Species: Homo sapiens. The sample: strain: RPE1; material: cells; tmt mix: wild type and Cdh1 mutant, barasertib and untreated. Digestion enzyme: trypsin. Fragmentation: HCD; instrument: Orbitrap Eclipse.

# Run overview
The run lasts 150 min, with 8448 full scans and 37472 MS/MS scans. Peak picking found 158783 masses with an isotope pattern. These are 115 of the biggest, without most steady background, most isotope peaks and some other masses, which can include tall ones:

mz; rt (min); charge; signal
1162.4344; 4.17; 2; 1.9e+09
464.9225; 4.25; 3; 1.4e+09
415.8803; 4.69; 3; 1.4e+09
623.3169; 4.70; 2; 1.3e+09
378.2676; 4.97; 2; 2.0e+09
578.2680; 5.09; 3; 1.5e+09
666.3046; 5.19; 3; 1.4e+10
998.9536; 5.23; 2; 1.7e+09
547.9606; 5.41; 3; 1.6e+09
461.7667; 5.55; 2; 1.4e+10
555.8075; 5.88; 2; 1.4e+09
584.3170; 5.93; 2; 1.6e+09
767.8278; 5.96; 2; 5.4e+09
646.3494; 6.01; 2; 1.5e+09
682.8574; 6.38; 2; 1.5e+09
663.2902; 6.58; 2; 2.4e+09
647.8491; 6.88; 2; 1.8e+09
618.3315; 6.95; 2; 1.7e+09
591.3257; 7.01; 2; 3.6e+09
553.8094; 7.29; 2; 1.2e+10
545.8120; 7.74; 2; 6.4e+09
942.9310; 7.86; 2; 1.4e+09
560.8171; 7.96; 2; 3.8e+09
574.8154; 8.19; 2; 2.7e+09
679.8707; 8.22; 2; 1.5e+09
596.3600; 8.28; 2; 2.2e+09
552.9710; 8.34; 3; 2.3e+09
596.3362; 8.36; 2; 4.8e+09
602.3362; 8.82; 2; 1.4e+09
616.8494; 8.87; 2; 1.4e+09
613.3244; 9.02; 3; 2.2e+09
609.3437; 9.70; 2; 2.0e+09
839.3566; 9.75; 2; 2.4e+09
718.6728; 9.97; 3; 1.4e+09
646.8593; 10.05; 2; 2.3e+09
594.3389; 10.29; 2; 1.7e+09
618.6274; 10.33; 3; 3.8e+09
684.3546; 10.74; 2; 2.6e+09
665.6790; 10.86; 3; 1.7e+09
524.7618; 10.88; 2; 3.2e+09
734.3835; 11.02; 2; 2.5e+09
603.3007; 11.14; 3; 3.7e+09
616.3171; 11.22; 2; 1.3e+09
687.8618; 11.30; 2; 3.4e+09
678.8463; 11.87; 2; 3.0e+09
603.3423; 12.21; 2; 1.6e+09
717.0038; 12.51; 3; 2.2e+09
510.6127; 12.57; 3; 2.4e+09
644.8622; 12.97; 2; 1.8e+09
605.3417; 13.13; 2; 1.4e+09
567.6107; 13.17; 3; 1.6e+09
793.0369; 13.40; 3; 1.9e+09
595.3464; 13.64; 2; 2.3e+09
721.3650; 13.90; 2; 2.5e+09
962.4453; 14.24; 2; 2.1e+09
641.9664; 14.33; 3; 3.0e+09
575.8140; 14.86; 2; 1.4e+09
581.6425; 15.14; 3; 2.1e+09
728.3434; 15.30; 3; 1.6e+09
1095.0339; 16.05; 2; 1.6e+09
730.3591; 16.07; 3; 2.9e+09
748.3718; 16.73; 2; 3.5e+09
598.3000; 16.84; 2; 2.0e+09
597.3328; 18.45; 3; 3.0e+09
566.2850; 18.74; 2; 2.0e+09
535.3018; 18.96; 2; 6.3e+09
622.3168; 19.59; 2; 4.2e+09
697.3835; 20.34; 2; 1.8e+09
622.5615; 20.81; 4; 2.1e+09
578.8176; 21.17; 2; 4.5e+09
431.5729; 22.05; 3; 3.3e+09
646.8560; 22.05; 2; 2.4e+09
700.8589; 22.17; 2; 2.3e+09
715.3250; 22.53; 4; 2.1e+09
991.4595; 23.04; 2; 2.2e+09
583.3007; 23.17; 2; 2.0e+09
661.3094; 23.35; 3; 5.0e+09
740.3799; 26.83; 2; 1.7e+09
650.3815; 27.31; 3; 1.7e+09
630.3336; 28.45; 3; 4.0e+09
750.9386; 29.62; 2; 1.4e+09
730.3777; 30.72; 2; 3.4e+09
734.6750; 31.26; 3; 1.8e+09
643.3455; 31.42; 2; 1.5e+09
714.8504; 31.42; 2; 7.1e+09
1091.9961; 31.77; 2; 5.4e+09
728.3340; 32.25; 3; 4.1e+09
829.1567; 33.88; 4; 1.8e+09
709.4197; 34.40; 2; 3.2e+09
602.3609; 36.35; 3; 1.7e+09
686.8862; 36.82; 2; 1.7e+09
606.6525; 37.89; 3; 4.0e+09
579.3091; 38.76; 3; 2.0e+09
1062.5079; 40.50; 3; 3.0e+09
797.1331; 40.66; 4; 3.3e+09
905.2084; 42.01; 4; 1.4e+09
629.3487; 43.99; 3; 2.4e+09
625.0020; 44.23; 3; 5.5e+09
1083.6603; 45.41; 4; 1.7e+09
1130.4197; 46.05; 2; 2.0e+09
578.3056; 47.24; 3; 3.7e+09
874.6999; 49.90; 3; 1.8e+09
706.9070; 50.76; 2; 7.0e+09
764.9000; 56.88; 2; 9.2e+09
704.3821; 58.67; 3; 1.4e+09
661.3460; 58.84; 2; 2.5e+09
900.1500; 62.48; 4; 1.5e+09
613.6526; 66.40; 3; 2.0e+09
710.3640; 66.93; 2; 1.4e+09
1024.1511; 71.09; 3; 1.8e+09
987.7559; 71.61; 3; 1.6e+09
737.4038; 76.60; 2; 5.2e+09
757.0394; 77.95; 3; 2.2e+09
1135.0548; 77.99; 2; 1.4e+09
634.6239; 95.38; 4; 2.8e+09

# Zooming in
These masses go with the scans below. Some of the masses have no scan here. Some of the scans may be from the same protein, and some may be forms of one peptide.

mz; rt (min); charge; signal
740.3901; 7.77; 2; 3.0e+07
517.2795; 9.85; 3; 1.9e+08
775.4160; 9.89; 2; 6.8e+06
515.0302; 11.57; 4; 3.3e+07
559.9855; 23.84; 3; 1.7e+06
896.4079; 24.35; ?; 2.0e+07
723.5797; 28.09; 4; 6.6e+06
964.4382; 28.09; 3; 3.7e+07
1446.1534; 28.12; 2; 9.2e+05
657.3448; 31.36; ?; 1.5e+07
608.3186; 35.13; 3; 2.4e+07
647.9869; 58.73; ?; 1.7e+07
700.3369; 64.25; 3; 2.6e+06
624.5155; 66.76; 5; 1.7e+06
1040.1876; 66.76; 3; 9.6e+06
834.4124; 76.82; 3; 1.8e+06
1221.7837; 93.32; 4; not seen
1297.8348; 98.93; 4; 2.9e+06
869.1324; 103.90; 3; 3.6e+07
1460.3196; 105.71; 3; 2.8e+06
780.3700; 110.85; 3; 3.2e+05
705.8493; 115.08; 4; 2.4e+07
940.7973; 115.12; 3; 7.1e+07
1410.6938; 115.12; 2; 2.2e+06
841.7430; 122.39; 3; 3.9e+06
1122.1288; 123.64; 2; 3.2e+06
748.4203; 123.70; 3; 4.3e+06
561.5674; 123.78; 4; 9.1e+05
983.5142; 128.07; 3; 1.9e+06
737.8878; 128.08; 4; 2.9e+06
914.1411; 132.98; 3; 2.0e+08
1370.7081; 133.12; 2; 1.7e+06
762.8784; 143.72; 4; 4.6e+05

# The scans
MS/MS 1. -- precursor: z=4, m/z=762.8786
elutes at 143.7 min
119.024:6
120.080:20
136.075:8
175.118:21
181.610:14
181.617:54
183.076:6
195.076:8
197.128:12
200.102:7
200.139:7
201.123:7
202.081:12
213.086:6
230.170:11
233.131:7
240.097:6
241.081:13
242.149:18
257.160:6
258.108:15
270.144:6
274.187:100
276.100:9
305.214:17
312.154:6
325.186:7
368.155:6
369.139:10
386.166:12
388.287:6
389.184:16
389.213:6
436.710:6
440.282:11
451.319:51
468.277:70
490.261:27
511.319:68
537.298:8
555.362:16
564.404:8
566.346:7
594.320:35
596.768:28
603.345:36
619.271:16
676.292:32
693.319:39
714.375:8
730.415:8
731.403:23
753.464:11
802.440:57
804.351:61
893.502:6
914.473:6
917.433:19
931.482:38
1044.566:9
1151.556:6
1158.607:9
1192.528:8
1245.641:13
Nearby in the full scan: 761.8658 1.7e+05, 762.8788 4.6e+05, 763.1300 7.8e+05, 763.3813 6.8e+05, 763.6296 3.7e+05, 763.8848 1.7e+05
Assignment: [+304.2071]-YC[+47.9847]GQLQM[+15.9949]IQEQISNLEAQITDVR
Probability correct: 90%
Source protein: Keratin, type I cytoskeletal 9 (KRT9, P35527) (or a close relative), a common contaminant
Annotation: 136.075: Imm-Y, 175.118: y1, 200.102: AQ internal, 201.123: IS internal, 202.081: SN internal, 240.097: QE-H2O internal, 242.149: QL internal, 257.160: y2-NH3, 258.108: QE internal, 274.187: y2, 276.100: QM[+15.9949] internal, 305.214: whole tag, 368.155: QEQ-H2O internal, 386.166: QEQ internal, 389.184: LQM[+15.9949] internal, 389.213: y3, 440.282: a1, 468.277: b1, 490.261: y4, 603.345: y5, 619.271: b2, 676.292: b3, 714.375: y6-NH3, 731.403: y6, 802.440: y7, 804.351: b4, 917.433: b5, 931.482: y8, 1044.566: y9, 1158.607: y10, 1192.528: b7, 1245.641: y11

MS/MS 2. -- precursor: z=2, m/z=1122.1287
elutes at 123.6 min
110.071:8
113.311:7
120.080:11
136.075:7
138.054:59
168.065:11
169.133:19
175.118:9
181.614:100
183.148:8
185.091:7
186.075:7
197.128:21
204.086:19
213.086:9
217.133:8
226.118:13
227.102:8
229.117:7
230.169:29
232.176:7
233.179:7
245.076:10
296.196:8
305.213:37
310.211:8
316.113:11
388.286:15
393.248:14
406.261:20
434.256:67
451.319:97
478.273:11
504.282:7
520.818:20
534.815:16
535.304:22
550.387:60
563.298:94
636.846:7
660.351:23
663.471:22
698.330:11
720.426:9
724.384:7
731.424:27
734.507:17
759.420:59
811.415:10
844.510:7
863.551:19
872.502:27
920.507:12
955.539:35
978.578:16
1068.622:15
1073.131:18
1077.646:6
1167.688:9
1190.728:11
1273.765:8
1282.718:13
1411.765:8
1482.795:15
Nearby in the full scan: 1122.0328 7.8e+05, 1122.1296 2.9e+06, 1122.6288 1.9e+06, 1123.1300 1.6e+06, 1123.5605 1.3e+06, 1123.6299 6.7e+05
Assignment: [+304.2071]-EEPVLT[+79.9663]LVDEAIVK[+304.2071]
Probability correct: 99%
Source protein: Protein kinase C epsilon type (PRKCE, Q02156)
Annotation: 169.133: PV-CO internal, 197.128: PV internal, 227.102: EP internal, 245.076: DE internal, 305.213: whole tag, 310.211: PVL internal, 316.113: DEA internal, 406.261: a1, 434.256: b1, 451.319: y1, 535.304: a2, 550.387: y2, 563.298: b2, 660.351: b3, 663.471: y3, 731.424: a4, 734.507: y4, 759.420: b4, 844.510: a5, 863.551: y5, 872.502: b5, 955.539: b6-H3PO4, 978.578: y6, 1068.622: b7-H3PO4, 1073.131: parent-H3PO4++, 1077.646: y7, 1167.688: b8-H3PO4, 1190.728: y8, 1273.765: y9-H3PO4, 1282.718: b9-H3PO4, 1411.765: b10-H3PO4, 1482.795: b11-H3PO4

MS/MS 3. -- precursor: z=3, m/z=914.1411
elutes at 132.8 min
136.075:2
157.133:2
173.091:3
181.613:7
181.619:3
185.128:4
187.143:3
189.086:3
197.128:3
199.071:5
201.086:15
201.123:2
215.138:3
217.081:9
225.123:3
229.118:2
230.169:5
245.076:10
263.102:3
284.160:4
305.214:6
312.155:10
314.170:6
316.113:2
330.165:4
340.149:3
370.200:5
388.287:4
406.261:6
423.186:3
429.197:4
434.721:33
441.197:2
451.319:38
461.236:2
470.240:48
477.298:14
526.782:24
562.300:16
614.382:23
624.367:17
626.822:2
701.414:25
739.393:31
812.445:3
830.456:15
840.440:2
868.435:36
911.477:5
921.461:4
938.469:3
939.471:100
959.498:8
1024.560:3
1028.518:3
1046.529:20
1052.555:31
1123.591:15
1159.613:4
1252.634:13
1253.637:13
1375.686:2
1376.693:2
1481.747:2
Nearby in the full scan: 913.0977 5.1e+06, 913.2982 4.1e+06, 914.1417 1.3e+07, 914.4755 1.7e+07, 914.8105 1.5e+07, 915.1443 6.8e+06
Assignment: [+304.2071]-TAFDEAIAELDTLSEESYK[+304.2071]
Probability correct: 99%
Source protein: 14-3-3 protein zeta/delta (YWHAZ, P63104)
Annotation: 136.075: Imm-Y, 157.133: AI-CO internal, 173.091: EA-CO internal, 185.128: AI internal, 187.143: TL-CO internal, 189.086: DT-CO internal, 197.128: TL-H2O internal, 199.071: DT-H2O internal, 201.086: EA internal, 201.123: LS internal, 215.138: TL internal, 217.081: DT internal, 229.118: LD internal, 245.076: DE internal, 263.102: FD internal, 305.214: whole tag, 312.155: LDT-H2O internal, 314.170: EAI internal, 316.113: DEA internal, 330.165: LDT internal, 406.261: b1, 429.197: DEAI internal, 451.319: y1, 477.298: b2, 614.382: y2, 624.367: b3, 701.414: y3, 739.393: b4, 812.445: y4-H2O, 830.456: y4, 840.440: a5, 868.435: b5, 911.477: a6, 921.461: b6-H2O, 939.471: b6, 959.498: y5, 1024.560: a7, 1028.518: y6-H2O, 1046.529: y6, 1052.555: b7, 1123.591: b8, 1159.613: y7, 1252.634: b9, 1253.637: b9 isotope, 1375.686: y9, 1376.693: y9 isotope

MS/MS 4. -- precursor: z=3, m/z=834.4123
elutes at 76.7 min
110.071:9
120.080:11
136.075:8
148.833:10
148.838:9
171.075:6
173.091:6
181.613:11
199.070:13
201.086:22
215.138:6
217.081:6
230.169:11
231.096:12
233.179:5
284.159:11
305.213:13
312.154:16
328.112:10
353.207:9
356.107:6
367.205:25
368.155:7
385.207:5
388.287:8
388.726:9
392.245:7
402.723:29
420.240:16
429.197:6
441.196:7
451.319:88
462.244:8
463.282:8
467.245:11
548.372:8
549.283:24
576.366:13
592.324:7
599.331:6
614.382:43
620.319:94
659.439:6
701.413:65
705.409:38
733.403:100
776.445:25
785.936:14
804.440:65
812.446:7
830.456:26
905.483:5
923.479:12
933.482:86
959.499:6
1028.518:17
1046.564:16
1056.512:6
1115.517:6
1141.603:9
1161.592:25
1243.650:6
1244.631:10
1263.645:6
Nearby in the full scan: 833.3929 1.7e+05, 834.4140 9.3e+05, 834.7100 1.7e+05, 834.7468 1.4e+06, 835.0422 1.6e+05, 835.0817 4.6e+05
Against scan 3, the neutral mass is about 239.19 Da lighter. The peaks in common include that scan's y1, y2, y3, y4 and y5.
Assignment: [+304.2071]-DEAIAELDTLS[+79.9663]EESYK[+304.2071]
Probability correct: 98%
Source protein: 14-3-3 protein zeta/delta (YWHAZ, P63104)
Annotation: 136.075: Imm-Y, 173.091: EA-CO internal, 199.070: DT-H2O internal, 201.086: EA internal, 215.138: TL internal, 217.081: DT internal, 305.213: whole tag, 385.207: EAIA internal, 392.245: a1, 420.240: b1, 429.197: AELD internal, 451.319: y1, 549.283: b2, 592.324: a3, 614.382: y2, 620.319: b3, 701.413: y3, 705.409: a4, 733.403: b4, 776.445: a5, 804.440: b5, 812.446: y4-H2O, 830.456: y4, 905.483: a6, 933.482: b6, 959.499: y5, 1028.518: y6-H3PO4, 1046.564: b7, 1141.603: y7-H3PO4, 1161.592: b8, 1244.631: b9-H2O

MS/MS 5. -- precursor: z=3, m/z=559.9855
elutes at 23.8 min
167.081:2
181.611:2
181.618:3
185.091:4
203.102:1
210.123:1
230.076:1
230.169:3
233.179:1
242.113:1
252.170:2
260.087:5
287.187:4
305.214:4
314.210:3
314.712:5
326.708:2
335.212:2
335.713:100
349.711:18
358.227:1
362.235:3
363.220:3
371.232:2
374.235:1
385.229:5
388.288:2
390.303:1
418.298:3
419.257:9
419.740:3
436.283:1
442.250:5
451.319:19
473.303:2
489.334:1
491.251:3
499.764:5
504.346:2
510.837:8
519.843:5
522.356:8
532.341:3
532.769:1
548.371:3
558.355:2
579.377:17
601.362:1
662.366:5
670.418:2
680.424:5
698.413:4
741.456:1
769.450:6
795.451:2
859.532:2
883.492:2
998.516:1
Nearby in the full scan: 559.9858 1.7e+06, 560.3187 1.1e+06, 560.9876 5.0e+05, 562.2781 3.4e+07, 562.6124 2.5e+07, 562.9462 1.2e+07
Assignment: [+304.2071]-GGLS[-18.0106]PANDTGAK[+304.2071]
Probability correct: 90%
Source protein: Glycylpeptide N-tetradecanoyltransferase 1 (NMT1, P30419)
Annotation: 305.214: whole tag, 362.235: b1, 419.257: b2, 451.319: y1, 504.346: a3, 522.356: y2, 532.341: b3, 579.377: y3, 601.362: b4, 670.418: a5, 680.424: y4, 698.413: b5, 741.456: a6, 769.450: b6, 795.451: y5, 883.492: b7, 998.516: b8

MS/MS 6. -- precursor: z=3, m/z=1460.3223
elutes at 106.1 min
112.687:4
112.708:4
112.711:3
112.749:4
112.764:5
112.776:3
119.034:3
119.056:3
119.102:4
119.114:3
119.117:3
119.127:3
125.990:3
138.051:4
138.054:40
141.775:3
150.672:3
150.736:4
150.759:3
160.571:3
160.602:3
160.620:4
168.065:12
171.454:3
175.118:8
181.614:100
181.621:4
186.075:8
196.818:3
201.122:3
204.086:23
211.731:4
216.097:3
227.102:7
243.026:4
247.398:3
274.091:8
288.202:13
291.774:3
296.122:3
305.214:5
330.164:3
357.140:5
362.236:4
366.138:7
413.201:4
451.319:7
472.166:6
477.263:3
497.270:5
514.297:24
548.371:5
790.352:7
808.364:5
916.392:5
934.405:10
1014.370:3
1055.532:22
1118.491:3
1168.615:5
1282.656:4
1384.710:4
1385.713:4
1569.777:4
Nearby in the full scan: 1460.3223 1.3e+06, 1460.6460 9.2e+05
Assignment: [+304.2071]-GDSEDGS[+79.9663]PSGTNAETPSGDDFSLSLADTNLPSEVEPELR with an M+2 precursor
Probability correct: 65%
Not ruled out: [+304.2071]-GDS[+79.9663]EDGSPSGTNAETPSGDDFSLSLADTNLPSEVEPELR with an M+2 precursor, probability 5%
The peaks do not settle the modification site.
Source protein: Protein Njmu-R1 (C17orf75, Q9HAS0), if the peptide is right
Annotation for the leading candidate: 175.118: y1, 288.202: y2, 305.214: whole tag, 357.140: PSGD internal, 362.236: b1, 413.201: PSEV internal, 472.166: PSGDD internal, 477.263: b2, 497.270: y4-NH3, 514.297: y4, 790.352: b5-H2O, 808.364: b5, 934.405: b7-H3PO4, 1014.370: b7-H2O, 1055.532: y9, 1118.491: b9-H3PO4, 1168.615: y10, 1282.656: y11, 1569.777: y14

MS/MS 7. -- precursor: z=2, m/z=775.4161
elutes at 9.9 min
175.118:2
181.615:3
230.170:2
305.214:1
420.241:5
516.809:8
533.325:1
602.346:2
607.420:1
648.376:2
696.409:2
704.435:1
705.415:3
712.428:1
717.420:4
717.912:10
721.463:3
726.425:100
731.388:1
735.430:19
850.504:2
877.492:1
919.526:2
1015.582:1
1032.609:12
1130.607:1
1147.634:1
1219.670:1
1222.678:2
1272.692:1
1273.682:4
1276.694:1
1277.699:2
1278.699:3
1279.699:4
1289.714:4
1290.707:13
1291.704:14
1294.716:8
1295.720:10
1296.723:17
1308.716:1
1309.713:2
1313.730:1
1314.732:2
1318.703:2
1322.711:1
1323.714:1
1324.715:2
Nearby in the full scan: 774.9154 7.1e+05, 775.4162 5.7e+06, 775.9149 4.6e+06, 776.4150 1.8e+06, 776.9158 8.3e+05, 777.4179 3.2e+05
Assignment: [+304.2071]-DIS[+79.9663]ENK[+304.2071]R
Probability correct: 85%
Not ruled out: [+304.2071]-DLS[+79.9663]ENK[+304.2071]R, probability 15%
The I/L forms fit the peaks equally well.
Source protein: Heat shock cognate 71 kDa protein (HSPA8, P11142) (or a close relative)
Annotation for the leading candidate: 175.118: y1, 305.214: whole tag, 420.241: b1, 516.809: y6-H3PO4++, 533.325: b2, 602.346: b3-H3PO4, 607.420: y2, 704.435: y3-NH3, 721.463: y3, 726.425: parent-H3PO4++, 731.388: b4-H3PO4, 850.504: y4, 919.526: y5-H3PO4, 1032.609: y6-H3PO4

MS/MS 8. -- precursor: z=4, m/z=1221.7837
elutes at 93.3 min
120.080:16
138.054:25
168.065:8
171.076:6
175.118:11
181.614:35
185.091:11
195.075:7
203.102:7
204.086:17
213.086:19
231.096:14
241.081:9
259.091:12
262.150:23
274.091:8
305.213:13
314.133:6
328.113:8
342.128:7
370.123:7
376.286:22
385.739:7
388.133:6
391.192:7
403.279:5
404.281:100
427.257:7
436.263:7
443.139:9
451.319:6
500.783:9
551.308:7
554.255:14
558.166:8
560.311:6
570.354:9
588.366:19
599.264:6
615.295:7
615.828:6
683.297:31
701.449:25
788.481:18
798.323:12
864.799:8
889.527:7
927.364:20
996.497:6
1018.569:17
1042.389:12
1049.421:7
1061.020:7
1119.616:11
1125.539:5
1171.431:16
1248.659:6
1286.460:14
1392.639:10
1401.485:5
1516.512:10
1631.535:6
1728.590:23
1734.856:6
Assignment: VPSISTETEEEEVK[+304.2071]EEETETSDLFLPDDDDEDEDEYESR
Probability correct: 90%
Source protein: RNA-binding protein 27 (RBM27, Q9P2N5)
Annotation: 120.080: Imm-F, 175.118: y1, 262.150: y2, 305.213: whole tag, 328.113: PDD internal, 370.123: EEE-H2O internal, 388.133: EEE internal, 391.192: y3, 443.139: PDDD internal, 554.255: y4, 558.166: PDDDD internal, 615.295: PSISTE internal, 683.297: y5, 798.323: y6, 864.799: y14++, 927.364: y7, 996.497: b15++, 1042.389: y8, 1061.020: b16++, 1125.539: b17++, 1171.431: y9, 1286.460: y10, 1401.485: y11, 1516.512: y12, 1631.535: y13, 1728.590: y14

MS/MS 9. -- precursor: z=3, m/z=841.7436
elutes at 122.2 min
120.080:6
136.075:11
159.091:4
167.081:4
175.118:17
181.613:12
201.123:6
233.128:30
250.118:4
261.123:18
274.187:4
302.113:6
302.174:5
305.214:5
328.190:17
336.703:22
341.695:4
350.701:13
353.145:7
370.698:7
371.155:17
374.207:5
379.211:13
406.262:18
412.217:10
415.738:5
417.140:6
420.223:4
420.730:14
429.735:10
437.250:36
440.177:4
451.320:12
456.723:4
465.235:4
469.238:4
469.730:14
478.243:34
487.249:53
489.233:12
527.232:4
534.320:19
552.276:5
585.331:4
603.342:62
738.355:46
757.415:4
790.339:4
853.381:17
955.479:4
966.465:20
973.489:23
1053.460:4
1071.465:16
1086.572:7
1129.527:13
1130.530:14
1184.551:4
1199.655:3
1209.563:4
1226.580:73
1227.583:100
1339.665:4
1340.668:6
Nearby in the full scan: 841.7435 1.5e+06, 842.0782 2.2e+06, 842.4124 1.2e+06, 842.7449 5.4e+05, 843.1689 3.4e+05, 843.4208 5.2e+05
Assignment: [+304.2071]-TQS[+79.9663]PGTDLLPYLDWDYVR
Probability correct: 99%
Source protein: Protein Shroom1 (SHROOM1, Q2M3G4)
Annotation: 136.075: Imm-Y, 159.091: Imm-W, 175.118: y1, 233.128: PY-CO internal, 261.123: PY internal, 274.187: y2, 302.113: DW internal, 305.214: whole tag, 371.155: PGTD internal, 374.207: LPY internal, 406.262: b1, 417.140: DWD internal, 420.223: y3-NH3, 437.250: y3, 489.233: PYLD internal, 534.320: b2, 552.276: y4, 603.342: b3-H3PO4, 738.355: y5, 757.415: b5-H3PO4, 790.339: PYLDWD internal, 853.381: y6, 966.465: y7, 973.489: b7-H3PO4, 1053.460: b7-H2O, 1071.465: b7, 1086.572: b8-H3PO4, 1129.527: y8, 1130.530: y8 isotope, 1184.551: b8, 1199.655: b9-H3PO4, 1209.563: y9-NH3, 1226.580: y9, 1227.583: y9 isotope, 1339.665: y10, 1340.668: y10 isotope

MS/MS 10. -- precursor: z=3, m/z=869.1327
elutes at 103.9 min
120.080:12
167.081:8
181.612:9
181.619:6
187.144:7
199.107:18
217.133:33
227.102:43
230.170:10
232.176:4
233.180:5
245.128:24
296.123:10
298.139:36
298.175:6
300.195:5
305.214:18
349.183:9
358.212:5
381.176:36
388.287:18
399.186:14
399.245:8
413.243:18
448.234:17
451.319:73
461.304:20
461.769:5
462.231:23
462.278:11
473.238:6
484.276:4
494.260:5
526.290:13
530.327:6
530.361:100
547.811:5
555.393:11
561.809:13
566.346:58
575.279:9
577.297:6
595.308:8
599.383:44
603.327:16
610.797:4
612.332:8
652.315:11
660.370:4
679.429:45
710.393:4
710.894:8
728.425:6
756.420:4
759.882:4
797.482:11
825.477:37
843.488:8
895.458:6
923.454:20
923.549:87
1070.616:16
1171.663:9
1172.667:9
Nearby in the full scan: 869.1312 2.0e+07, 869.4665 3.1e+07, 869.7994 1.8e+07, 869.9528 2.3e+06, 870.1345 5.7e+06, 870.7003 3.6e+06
Assignment: unknown

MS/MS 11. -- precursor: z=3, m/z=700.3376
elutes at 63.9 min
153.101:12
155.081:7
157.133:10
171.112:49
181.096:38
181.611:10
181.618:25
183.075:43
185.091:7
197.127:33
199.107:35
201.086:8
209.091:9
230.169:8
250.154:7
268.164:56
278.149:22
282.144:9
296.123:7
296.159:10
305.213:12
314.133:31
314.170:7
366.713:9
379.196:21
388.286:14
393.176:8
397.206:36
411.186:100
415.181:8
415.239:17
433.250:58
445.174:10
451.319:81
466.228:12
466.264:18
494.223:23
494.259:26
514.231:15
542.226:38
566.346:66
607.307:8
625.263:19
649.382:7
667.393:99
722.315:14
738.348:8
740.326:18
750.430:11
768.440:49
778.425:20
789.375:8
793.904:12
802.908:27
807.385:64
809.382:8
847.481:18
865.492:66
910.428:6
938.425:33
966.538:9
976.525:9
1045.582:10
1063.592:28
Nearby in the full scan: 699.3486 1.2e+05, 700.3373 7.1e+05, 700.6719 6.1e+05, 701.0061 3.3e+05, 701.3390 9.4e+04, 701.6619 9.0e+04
Assignment: [+42.0106]-SALT[+79.9663]PPTDMPTPTTDK[+304.2071]
Probability correct: 85%
Not ruled out: [+42.0106]-S[+79.9663]ALTPPTDMPTPTTDK[+304.2071], probability 10%
The peaks do not settle the modification site.
Source protein: Protein RUFY3 (RUFY3, Q7L099)
Annotation for the leading candidate: 171.112: PT-CO internal, 181.096: PT-H2O internal, 183.075: b2-H2O, 199.107: PT internal, 201.086: b2, 296.123: PTD-H2O internal, 296.159: b3-H2O, 305.213: whole tag, 314.133: PTD internal, 314.170: b3, 397.206: b4-H3PO4, 411.186: PPTD internal, 415.181: PTTD internal, 433.250: y5++, 445.174: PTDM internal, 451.319: y1, 494.259: b5-H3PO4, 542.226: PPTDM internal, 566.346: y2, 649.382: y3-H2O, 667.393: y3, 750.430: y4-H2O, 768.440: y4, 793.904: y12-H2O++, 802.908: y12++, 807.385: b8-H3PO4, 847.481: y5-H2O, 865.492: y5, 938.425: b9-H3PO4, 966.538: y6, 1045.582: y7-H2O, 1063.592: y7

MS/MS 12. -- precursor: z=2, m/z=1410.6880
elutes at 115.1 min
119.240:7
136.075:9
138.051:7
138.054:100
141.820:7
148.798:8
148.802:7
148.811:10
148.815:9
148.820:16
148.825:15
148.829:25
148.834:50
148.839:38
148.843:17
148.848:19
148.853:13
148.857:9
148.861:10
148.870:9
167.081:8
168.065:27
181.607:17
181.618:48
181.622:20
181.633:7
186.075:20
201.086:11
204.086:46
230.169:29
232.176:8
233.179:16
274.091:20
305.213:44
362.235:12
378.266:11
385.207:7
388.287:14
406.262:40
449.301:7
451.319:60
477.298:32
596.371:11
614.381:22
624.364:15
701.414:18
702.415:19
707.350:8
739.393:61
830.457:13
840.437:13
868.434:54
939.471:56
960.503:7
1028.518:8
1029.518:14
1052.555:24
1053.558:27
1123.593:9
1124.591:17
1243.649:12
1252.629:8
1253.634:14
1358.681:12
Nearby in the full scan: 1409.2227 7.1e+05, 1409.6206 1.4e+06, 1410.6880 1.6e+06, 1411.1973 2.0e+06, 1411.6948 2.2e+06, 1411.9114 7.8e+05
Relative to scan 3, this peptide measures about 79.96 Da heavier. Shared peaks include scan 3's b6, b7, b8, b9, y1, y2, y3 and y4.
Assignment: [+304.2071]-TAFDEAIAELDTLS[+79.9663]EESYK[+304.2071]
Probability correct: 80%
Not ruled out: [+304.2071]-TAFDEAIAELDT[+79.9663]LSEESYK[+304.2071], probability 15%
The peaks do not settle the modification site.
Source protein: 14-3-3 protein zeta/delta (YWHAZ, P63104)
Annotation for the leading candidate: 136.075: Imm-Y, 305.213: whole tag, 378.266: a1, 385.207: EAIA internal, 406.262: b1, 449.301: a2, 451.319: y1, 477.298: b2, 596.371: a3, 614.381: y2, 624.364: b3, 701.414: y3, 739.393: b4, 830.457: y4, 840.437: a5, 868.434: b5, 939.471: b6, 1028.518: y6-H3PO4, 1052.555: b7, 1053.558: b7 isotope, 1123.593: b8, 1252.629: b9

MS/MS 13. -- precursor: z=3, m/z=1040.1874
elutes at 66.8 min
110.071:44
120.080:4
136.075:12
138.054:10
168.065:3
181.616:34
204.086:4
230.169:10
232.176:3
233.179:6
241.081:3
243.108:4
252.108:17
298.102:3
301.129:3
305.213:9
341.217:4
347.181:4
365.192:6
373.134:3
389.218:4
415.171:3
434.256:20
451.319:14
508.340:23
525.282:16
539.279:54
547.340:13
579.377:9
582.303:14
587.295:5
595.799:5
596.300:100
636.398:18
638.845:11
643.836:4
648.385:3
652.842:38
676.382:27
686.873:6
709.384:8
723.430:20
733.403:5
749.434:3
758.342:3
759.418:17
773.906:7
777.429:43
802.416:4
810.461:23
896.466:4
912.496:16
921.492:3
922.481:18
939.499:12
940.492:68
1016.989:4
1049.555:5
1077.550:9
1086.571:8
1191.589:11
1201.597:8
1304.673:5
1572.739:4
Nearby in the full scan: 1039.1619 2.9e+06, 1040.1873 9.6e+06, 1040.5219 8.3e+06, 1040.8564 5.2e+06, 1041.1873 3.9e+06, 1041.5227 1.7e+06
Assignment: [+304.2071]-EIETYHNLLEGGQEDFESSGAGK[+304.2071]
Probability correct: 99%
Source protein: Keratin, type I cytoskeletal 9 (KRT9, P35527) (or a close relative), a common contaminant
Annotation: 110.071: Imm-H, 120.080: Imm-F, 136.075: Imm-Y, 243.108: GGQ internal, 252.108: HN internal, 301.129: YH internal, 305.213: whole tag, 341.217: NLL internal, 365.192: HNL internal, 373.134: QED internal, 415.171: YHN internal, 434.256: b1, 451.319: y1, 508.340: y2, 539.279: b6++, 547.340: b2, 579.377: y3, 587.295: b7-H2O++, 596.300: b7++, 636.398: y4, 643.836: b8-H2O++, 648.385: a3, 652.842: b8++, 676.382: b3, 709.384: b9++, 723.430: y5, 749.434: a4, 759.418: b4-H2O, 773.906: b10++, 777.429: b4, 802.416: b11++, 810.461: y6, 912.496: a5, 921.492: y7-H2O, 922.481: b5-H2O, 939.499: y7, 940.492: b5, 1016.989: b15++, 1049.555: a6, 1077.550: b6, 1086.571: y8, 1191.589: b7, 1201.597: y9, 1304.673: b8, 1572.739: y13

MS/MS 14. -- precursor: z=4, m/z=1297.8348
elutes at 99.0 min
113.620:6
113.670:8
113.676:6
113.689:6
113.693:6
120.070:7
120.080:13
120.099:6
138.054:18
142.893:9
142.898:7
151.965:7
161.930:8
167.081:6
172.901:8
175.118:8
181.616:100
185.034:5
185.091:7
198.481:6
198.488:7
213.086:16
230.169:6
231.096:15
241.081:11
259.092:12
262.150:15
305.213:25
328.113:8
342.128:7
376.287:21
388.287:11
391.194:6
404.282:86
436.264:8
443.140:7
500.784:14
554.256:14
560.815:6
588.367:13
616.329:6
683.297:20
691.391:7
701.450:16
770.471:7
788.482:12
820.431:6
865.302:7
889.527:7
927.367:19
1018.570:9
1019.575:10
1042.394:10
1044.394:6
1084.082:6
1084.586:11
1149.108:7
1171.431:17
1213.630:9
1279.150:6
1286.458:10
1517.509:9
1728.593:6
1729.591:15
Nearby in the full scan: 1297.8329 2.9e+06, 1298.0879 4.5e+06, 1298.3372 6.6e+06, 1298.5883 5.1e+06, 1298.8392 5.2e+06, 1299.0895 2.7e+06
Relative to scan 8, the neutral mass is about 304.20 Da heavier. The peaks in common include that scan's y3, y4, y5, y7, y8, y9, y10 and y14.
Assignment: [+304.2071]-VPSISTETEEEEVK[+304.2071]EEETETSDLFLPDDDDEDEDEYESR
Probability correct: 90%
Source protein: RNA-binding protein 27 (RBM27, Q9P2N5)
Annotation: 120.080: Imm-F, 175.118: y1, 262.150: y2, 305.213: whole tag, 328.113: PDD internal, 376.287: a1, 391.194: y3, 404.282: b1, 443.140: PDDD internal, 554.256: y4, 588.367: b3, 683.297: y5, 691.391: K[+304.2071]EE internal, 701.450: b4, 770.471: b5-H2O, 788.482: b5, 820.431: K[+304.2071]EEE internal, 889.527: b6, 927.367: y7, 1018.570: b7, 1019.575: b7 isotope, 1042.394: y8, 1084.082: b14++, 1084.586: b14++ isotope, 1171.431: y9, 1286.458: y10, 1728.593: y14

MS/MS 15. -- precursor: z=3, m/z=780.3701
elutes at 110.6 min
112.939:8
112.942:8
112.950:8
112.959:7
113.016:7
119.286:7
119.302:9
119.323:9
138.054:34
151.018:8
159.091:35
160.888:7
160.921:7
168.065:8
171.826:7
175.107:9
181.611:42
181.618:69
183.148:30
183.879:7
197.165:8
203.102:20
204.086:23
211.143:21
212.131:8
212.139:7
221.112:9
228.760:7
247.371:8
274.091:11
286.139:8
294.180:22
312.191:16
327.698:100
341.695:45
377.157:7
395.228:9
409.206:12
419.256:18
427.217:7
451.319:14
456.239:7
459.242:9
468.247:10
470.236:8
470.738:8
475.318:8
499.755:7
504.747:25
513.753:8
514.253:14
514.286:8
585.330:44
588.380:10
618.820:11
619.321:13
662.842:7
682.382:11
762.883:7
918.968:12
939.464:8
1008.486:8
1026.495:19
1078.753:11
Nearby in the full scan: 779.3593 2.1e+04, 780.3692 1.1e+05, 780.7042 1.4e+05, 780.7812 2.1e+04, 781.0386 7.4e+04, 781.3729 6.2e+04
Assignment: unidentified

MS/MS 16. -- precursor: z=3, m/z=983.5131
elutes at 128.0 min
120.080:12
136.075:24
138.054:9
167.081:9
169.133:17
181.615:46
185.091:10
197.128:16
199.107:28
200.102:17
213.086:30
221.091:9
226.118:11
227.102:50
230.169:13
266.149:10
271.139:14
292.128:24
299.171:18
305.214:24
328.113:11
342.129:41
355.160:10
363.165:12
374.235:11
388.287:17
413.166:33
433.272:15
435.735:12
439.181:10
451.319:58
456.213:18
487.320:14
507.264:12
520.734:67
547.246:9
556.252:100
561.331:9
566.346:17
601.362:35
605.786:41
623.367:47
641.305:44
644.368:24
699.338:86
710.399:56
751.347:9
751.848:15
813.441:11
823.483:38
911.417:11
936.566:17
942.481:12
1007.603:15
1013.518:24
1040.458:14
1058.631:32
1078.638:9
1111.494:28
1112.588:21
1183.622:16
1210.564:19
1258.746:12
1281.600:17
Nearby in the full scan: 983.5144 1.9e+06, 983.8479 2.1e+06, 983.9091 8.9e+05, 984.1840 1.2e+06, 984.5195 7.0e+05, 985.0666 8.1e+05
Assignment: [+304.2071]-S[+79.9663]INPDEAVAYGAAVQAAILSGDK[+304.2071]
Probability correct: 99%
Source protein: Heat shock cognate 71 kDa protein (HSPA8, P11142)
Annotation: 136.075: Imm-Y, 200.102: GAA internal, 271.139: QAA internal, 292.128: AYG internal, 299.171: AVQ internal, 305.214: whole tag, 342.129: PDE internal, 363.165: AYGA internal, 413.166: PDEA internal, 451.319: y1, 487.320: b2-H3PO4, 566.346: y2, 601.362: b3-H3PO4, 623.367: y3, 699.338: b3, 710.399: y4, 813.441: b5-H3PO4, 823.483: y5, 911.417: b5, 936.566: y6, 942.481: b6-H3PO4, 1007.603: y7, 1013.518: b7-H3PO4, 1040.458: b6, 1078.638: y8, 1111.494: b7, 1112.588: b8-H3PO4, 1183.622: b9-H3PO4, 1210.564: b8, 1281.600: b9

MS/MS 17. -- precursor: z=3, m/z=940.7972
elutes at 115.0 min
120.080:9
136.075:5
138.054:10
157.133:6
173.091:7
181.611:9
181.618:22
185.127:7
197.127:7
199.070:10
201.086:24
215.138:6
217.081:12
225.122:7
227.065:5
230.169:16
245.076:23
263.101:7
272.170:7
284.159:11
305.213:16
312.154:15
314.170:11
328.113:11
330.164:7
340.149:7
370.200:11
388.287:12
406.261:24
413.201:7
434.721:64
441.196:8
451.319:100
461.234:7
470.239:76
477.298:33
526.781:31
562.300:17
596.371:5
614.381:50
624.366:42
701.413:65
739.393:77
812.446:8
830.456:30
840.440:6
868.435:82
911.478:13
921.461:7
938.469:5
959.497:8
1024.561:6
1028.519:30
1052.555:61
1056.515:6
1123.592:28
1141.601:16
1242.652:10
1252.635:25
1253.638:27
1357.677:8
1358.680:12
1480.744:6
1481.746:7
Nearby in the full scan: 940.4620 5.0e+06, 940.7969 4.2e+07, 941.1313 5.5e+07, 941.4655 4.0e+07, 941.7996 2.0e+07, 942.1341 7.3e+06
Relative to scan 3, the neutral mass is about 79.97 Da heavier. Recurring here: scan 3's b7, b8, b9, y1, y2, y3, y4 and y5.
Assignment: [+304.2071]-TAFDEAIAELDTLS[+79.9663]EESYK[+304.2071]
Probability correct: 99%
Source protein: 14-3-3 protein zeta/delta (YWHAZ, P63104)
Annotation: 120.080: Imm-F, 136.075: Imm-Y, 157.133: AI-CO internal, 173.091: EA-CO internal, 185.127: AI internal, 197.127: TL-H2O internal, 199.070: DT-H2O internal, 201.086: EA internal, 215.138: TL internal, 217.081: DT internal, 227.065: DE-H2O internal, 245.076: DE internal, 263.101: FD internal, 305.213: whole tag, 312.154: LDT-H2O internal, 314.170: EAI internal, 330.164: LDT internal, 406.261: b1, 451.319: y1, 477.298: b2, 596.371: a3, 614.381: y2, 624.366: b3, 701.413: y3, 739.393: b4, 812.446: y4-H2O, 830.456: y4, 840.440: a5, 868.435: b5, 921.461: b6-H2O, 959.497: y5, 1024.561: a7, 1028.519: y6-H3PO4, 1052.555: b7, 1123.592: b8, 1141.601: y7-H3PO4, 1242.652: y8-H3PO4, 1252.635: b9, 1253.638: b9 isotope, 1357.677: y9-H3PO4, 1358.680: y9-H3PO4 isotope, 1480.744: b11, 1481.746: b11 isotope

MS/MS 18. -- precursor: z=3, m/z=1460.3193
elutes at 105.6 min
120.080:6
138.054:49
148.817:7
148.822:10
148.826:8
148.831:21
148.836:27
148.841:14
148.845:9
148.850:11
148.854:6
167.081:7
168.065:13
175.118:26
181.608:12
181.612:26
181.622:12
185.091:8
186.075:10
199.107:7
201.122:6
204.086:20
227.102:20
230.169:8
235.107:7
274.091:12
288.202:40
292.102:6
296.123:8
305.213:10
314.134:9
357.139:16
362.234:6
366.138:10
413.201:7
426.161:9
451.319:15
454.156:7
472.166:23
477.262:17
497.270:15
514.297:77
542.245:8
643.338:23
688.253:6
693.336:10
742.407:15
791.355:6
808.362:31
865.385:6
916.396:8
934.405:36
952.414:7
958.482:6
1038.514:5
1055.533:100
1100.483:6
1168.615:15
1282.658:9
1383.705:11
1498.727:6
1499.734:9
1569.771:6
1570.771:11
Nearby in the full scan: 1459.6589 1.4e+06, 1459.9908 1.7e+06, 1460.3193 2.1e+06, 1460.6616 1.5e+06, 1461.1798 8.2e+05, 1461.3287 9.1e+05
Assignment: [+304.2071]-GDSEDGSPSGTNAET[+79.9663]PSGDDFSLSLADTNLPSEVEPELR with an M+2 precursor
Probability correct: 30%
Not ruled out: [+304.2071]-GDSEDGSPS[+79.9663]GTNAETPSGDDFSLSLADTNLPSEVEPELR with an M+2 precursor, probability 15%; [+304.2071]-GDSEDGS[+79.9663]PSGTNAETPSGDDFSLSLADTNLPSEVEPELR with an M+2 precursor, probability 10%; [+304.2071]-GDSEDGSPSGTNAETPS[+79.9663]GDDFSLSLADTNLPSEVEPELR with an M+2 precursor, probability 10%
The peaks do not settle the modification site.
Source protein: Protein Njmu-R1 (C17orf75, Q9HAS0), if the peptide is right
Annotation for the leading candidate: 120.080: Imm-F, 167.081: SP-H2O internal, 175.118: y1, 185.091: SP internal, 199.107: EP-CO internal, 201.122: SL internal, 227.102: EP internal, 235.107: FS internal, 288.202: y2, 296.123: PSE-H2O internal, 305.213: whole tag, 314.134: PSE internal, 357.139: DGSP internal, 362.234: b1, 413.201: PSEV internal, 472.166: PSGDD internal, 477.262: b2, 497.270: y4-NH3, 514.297: y4, 542.245: PSEVE internal, 643.338: y5, 693.336: b4, 742.407: y6, 808.362: b5, 865.385: b6, 934.405: b7-H2O, 952.414: b7, 958.482: y8, 1038.514: y9-NH3, 1055.533: y9, 1168.615: y10, 1282.658: y11, 1383.705: y12, 1498.727: y13, 1499.734: y13 isotope, 1569.771: y14, 1570.771: y14 isotope

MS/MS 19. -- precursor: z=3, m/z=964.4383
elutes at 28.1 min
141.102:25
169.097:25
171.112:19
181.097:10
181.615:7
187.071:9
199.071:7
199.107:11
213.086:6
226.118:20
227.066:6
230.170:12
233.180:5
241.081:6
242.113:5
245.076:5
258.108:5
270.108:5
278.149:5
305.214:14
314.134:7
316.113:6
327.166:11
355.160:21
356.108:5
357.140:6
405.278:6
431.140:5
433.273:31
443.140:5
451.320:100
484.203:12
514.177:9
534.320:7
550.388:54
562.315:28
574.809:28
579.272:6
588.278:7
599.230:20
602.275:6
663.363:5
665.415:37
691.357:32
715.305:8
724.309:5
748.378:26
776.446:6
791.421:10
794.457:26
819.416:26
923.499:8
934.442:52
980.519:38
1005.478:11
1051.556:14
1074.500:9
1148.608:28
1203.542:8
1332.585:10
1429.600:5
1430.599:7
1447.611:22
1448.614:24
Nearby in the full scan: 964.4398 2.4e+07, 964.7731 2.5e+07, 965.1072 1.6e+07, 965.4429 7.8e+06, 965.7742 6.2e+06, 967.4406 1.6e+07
Assignment: [+304.2071]-QEEGADAS[+79.9663]EEDPTPAGEEDVK[+304.2071]
Probability correct: 99%
Source protein: Glutamate-rich protein 1 (ERICH1, Q86X53)
Annotation: 141.102: PA-CO internal, 169.097: PA internal, 171.112: PT-CO internal, 181.097: PT-H2O internal, 187.071: EG internal, 199.107: PT internal, 213.086: DP internal, 226.118: PAG internal, 227.066: ED-H2O internal, 245.076: ED internal, 258.108: EGA internal, 305.214: whole tag, 314.134: DPT internal, 316.113: EEG internal, 327.166: TPAG internal, 355.160: PAGE internal, 405.278: a1, 431.140: GEED internal, 433.273: b1, 451.320: y1, 484.203: PAGEE internal, 534.320: a2, 550.388: y2, 562.315: b2, 574.809: y8++, 599.230: PAGEED internal, 663.363: a3, 665.415: y3, 691.357: b3, 748.378: b4, 776.446: y4-H2O, 791.421: a5, 794.457: y4, 819.416: b5, 923.499: y5, 934.442: b6, 980.519: y6, 1005.478: b7, 1051.556: y7, 1074.500: b8-H3PO4, 1148.608: y8, 1203.542: b9-H3PO4, 1332.585: b10-H3PO4, 1447.611: b11-H3PO4, 1448.614: b11-H3PO4 isotope

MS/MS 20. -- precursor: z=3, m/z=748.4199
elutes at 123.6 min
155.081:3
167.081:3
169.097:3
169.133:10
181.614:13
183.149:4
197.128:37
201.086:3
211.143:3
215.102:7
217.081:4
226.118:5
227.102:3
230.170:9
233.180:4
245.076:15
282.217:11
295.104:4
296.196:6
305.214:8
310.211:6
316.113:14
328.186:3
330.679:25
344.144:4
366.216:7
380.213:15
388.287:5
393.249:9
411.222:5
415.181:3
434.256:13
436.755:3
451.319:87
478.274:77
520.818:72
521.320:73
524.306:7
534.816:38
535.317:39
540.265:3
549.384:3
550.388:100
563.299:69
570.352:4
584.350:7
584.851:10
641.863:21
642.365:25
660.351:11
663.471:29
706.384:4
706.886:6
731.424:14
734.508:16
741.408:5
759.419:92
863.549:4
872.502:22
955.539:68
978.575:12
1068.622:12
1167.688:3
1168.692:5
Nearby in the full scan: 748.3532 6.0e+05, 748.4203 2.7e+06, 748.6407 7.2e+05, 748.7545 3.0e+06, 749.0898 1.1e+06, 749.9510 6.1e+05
Same neutral mass as scan 2, at another charge and at about the same time. Shared peaks include scan 2's b4, b5, y1, y2, y3, y4, y5 and y6.
Assignment: [+304.2071]-EEPVLT[+79.9663]LVDEAIVK[+304.2071]
Probability correct: 99%
Source protein: Protein kinase C epsilon type (PRKCE, Q02156)
Annotation: 169.133: PV-CO internal, 197.128: PV internal, 201.086: EA internal, 215.102: VD internal, 217.081: DE-CO internal, 227.102: EP internal, 245.076: DE internal, 295.104: LT[+79.9663] internal, 305.214: whole tag, 310.211: PVL internal, 316.113: DEA internal, 328.186: LVD internal, 344.144: VDE internal, 415.181: VDEA internal, 434.256: b1, 451.319: y1, 550.388: y2, 563.299: b2, 660.351: b3, 663.471: y3, 731.424: a4, 734.508: y4, 741.408: b4-H2O, 759.419: b4, 863.549: y5, 872.502: b5, 955.539: b6-H3PO4, 978.575: y6, 1068.622: b7-H3PO4, 1167.688: b8-H3PO4, 1168.692: b8-H3PO4 isotope

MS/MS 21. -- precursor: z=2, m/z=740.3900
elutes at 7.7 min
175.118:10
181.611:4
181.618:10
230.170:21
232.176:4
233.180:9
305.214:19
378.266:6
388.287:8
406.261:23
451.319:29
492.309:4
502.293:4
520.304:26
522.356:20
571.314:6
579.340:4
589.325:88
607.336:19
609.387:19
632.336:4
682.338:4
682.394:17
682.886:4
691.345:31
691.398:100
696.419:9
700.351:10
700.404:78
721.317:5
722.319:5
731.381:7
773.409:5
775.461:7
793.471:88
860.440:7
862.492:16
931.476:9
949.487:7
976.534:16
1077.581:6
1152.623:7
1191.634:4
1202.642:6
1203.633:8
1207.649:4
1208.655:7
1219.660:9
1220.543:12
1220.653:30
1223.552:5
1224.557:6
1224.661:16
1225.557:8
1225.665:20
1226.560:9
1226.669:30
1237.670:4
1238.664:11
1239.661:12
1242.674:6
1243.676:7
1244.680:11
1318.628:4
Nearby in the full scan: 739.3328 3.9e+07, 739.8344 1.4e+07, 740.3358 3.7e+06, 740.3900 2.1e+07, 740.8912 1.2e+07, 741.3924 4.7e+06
Assignment: [+304.2071]-TNS[+79.9663]PSSAK[+304.2071]
Probability correct: 95%
Source protein: E3 ubiquitin-protein ligase TRIP12 (TRIP12, Q14669)
Annotation: 305.214: whole tag, 378.266: a1, 406.261: b1, 451.319: y1, 492.309: a2, 502.293: b2-H2O, 520.304: b2, 522.356: y2, 589.325: b3-H3PO4, 609.387: y3, 691.398: parent-H3PO4++, 696.419: y4, 731.381: parent-H2O++, 773.409: b5-H3PO4, 775.461: y5-H2O, 793.471: y5, 860.440: b6-H3PO4, 862.492: y6-H3PO4, 931.476: b7-H3PO4, 976.534: y7-H3PO4

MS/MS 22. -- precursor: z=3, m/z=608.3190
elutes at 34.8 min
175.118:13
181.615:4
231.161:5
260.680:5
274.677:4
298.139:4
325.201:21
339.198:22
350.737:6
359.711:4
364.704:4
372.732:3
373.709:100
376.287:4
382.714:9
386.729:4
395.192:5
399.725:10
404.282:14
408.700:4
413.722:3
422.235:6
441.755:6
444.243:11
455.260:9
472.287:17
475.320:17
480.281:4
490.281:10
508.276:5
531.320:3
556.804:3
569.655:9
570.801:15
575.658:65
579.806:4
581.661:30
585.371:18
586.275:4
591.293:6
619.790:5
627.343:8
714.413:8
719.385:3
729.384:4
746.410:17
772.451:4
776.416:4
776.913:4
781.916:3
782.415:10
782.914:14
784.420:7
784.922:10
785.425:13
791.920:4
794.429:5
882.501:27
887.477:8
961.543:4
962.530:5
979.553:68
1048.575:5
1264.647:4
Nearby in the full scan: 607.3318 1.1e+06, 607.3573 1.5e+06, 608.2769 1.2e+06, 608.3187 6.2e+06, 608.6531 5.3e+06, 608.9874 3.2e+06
Assignment: [+304.2071]-RSES[+79.9663]PPAELPSLR
Probability correct: 99%
Source protein: E3 ubiquitin-protein ligase TRIP12 (TRIP12, Q14669)
Annotation: 175.118: y1, 231.161: b1++, 274.677: b2++, 298.139: PAE internal, 339.198: b3++, 373.709: b4-H3PO4++, 395.192: PPAE internal, 422.235: b5-H3PO4++, 441.755: y8++, 455.260: y4-NH3, 472.287: y4, 490.281: y9++, 508.276: PPAEL internal, 531.320: b2-NH3, 570.801: b8-H3PO4++, 575.658: parent-H3PO4+++, 585.371: y5, 619.790: b8++, 627.343: b9-H3PO4++, 714.413: y6, 719.385: b11-H3PO4++, 746.410: b4-H3PO4, 882.501: y8, 961.543: y9-H2O, 962.530: y9-NH3, 979.553: y9, 1048.575: y10-H3PO4, 1264.647: y12-H3PO4

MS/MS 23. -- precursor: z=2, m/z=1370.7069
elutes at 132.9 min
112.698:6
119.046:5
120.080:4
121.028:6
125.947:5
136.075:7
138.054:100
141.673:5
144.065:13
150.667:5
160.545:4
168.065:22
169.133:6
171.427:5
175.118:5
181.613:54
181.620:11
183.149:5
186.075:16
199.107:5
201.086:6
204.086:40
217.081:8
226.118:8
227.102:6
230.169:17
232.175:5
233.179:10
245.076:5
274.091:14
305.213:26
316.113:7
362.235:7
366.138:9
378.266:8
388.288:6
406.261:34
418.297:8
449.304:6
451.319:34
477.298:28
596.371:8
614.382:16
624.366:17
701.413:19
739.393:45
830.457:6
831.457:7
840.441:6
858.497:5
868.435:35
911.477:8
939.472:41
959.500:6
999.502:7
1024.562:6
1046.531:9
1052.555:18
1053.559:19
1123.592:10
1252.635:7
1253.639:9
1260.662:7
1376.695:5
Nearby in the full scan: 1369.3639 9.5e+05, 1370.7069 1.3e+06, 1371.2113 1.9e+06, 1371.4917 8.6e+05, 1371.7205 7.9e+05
The same neutral mass as scan 3, in a different charge state and at about the same time. Recurring here: that scan's b8, b9, y1, y2, y3, y4, y5 and y6.
Assignment: [+304.2071]-TAFDEAIAELDTLSEESYK[+304.2071]
Probability correct: 99%
Source protein: 14-3-3 protein zeta/delta (YWHAZ, P63104)
Annotation: 120.080: Imm-F, 136.075: Imm-Y, 201.086: EA internal, 217.081: DT internal, 245.076: DE internal, 305.213: whole tag, 316.113: DEA internal, 378.266: a1, 406.261: b1, 449.304: a2, 451.319: y1, 477.298: b2, 596.371: a3, 614.382: y2, 624.366: b3, 701.413: y3, 739.393: b4, 830.457: y4, 840.441: a5, 868.435: b5, 911.477: a6, 939.472: b6, 959.500: y5, 1024.562: a7, 1046.531: y6, 1052.555: b7, 1053.559: b7 isotope, 1123.592: b8, 1252.635: b9, 1253.639: b9 isotope, 1260.662: y8

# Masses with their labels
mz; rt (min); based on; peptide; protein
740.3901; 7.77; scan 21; [+304.2071]-TNS[+79.9663]PSSAK[+304.2071]; TRIP12
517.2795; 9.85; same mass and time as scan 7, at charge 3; [+304.2071]-DIS[+79.9663]ENK[+304.2071]R; HSPA8 (or a close relative)
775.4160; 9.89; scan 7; [+304.2071]-DIS[+79.9663]ENK[+304.2071]R; HSPA8 (or a close relative)
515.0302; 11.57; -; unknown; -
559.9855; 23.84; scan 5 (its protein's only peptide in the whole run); [+304.2071]-GGLS[-18.0106]PANDTGAK[+304.2071]; NMT1 (rests on one peptide)
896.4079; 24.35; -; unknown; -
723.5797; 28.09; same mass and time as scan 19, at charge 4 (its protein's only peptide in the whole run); [+304.2071]-QEEGADAS[+79.9663]EEDPTPAGEEDVK[+304.2071]; ERICH1 (rests on one peptide)
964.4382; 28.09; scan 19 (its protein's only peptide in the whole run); [+304.2071]-QEEGADAS[+79.9663]EEDPTPAGEEDVK[+304.2071]; ERICH1 (rests on one peptide)
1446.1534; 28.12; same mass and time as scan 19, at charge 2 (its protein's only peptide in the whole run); [+304.2071]-QEEGADAS[+79.9663]EEDPTPAGEEDVK[+304.2071]; ERICH1 (rests on one peptide)
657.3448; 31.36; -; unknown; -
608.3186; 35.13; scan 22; [+304.2071]-RSES[+79.9663]PPAELPSLR; TRIP12
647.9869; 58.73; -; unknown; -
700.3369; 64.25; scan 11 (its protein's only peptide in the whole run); [+42.0106]-SALT[+79.9663]PPTDMPTPTTDK[+304.2071] (site uncertain); RUFY3 (rests on one peptide)
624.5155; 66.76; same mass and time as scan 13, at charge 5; [+304.2071]-EIETYHNLLEGGQEDFESSGAGK[+304.2071]; KRT9 (or a close relative), a contaminant
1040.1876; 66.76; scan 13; [+304.2071]-EIETYHNLLEGGQEDFESSGAGK[+304.2071]; KRT9 (or a close relative), a contaminant
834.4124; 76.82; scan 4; [+304.2071]-DEAIAELDTLS[+79.9663]EESYK[+304.2071]; YWHAZ
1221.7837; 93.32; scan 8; VPSISTETEEEEVK[+304.2071]EEETETSDLFLPDDDDEDEDEYESR; RBM27
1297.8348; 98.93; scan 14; [+304.2071]-VPSISTETEEEEVK[+304.2071]EEETETSDLFLPDDDDEDEDEYESR; RBM27
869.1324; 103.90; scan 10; unknown; -
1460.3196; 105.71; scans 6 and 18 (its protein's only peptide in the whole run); [+304.2071]-GDSEDGS[+79.9663]PSGTNAETPSGDDFSLSLADTNLPSEVEPELR with an M+2 precursor (uncertain); C17orf75, if the peptide is right (rests on one peptide)
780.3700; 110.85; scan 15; unknown; -
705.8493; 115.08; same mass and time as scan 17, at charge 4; [+304.2071]-TAFDEAIAELDTLS[+79.9663]EESYK[+304.2071]; YWHAZ
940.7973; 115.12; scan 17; [+304.2071]-TAFDEAIAELDTLS[+79.9663]EESYK[+304.2071]; YWHAZ
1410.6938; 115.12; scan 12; [+304.2071]-TAFDEAIAELDTLS[+79.9663]EESYK[+304.2071] (site uncertain); YWHAZ
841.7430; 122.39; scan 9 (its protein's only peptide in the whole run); [+304.2071]-TQS[+79.9663]PGTDLLPYLDWDYVR; SHROOM1 (rests on one peptide)
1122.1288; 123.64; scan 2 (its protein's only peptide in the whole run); [+304.2071]-EEPVLT[+79.9663]LVDEAIVK[+304.2071]; PRKCE (rests on one peptide)
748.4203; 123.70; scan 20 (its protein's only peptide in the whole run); [+304.2071]-EEPVLT[+79.9663]LVDEAIVK[+304.2071]; PRKCE (rests on one peptide)
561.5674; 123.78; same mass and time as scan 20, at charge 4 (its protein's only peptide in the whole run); [+304.2071]-EEPVLT[+79.9663]LVDEAIVK[+304.2071]; PRKCE (rests on one peptide)
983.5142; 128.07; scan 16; [+304.2071]-S[+79.9663]INPDEAVAYGAAVQAAILSGDK[+304.2071]; HSPA8
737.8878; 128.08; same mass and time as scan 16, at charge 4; [+304.2071]-S[+79.9663]INPDEAVAYGAAVQAAILSGDK[+304.2071]; HSPA8
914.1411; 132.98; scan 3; [+304.2071]-TAFDEAIAELDTLSEESYK[+304.2071]; YWHAZ
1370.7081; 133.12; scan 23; [+304.2071]-TAFDEAIAELDTLSEESYK[+304.2071]; YWHAZ
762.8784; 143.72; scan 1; [+304.2071]-YC[+47.9847]GQLQM[+15.9949]IQEQISNLEAQITDVR; KRT9 (or a close relative), a contaminant

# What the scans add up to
- Scans 1 and 13: 2 peptides of Keratin, type I cytoskeletal 9 (KRT9, P35527), a common contaminant. These scans cover residues 405-427 and 450-472 of its 623 residues.
- Scans 3, 4, 12, 17 and 23: 2 peptides of 14-3-3 protein zeta/delta (YWHAZ, P63104). These scans cover residues 194-212 of its 245 residues.
- Scans 7 and 16: 2 peptides of Heat shock cognate 71 kDa protein (HSPA8, P11142). These scans cover residues 252-258 and 362-384 of its 646 residues. 1 of the peptides could also come from a close relative.
- Scans 21 and 22: 2 peptides of E3 ubiquitin-protein ligase TRIP12 (TRIP12, Q14669). These scans cover residues 83-90 and 309-321 of its 1992 residues.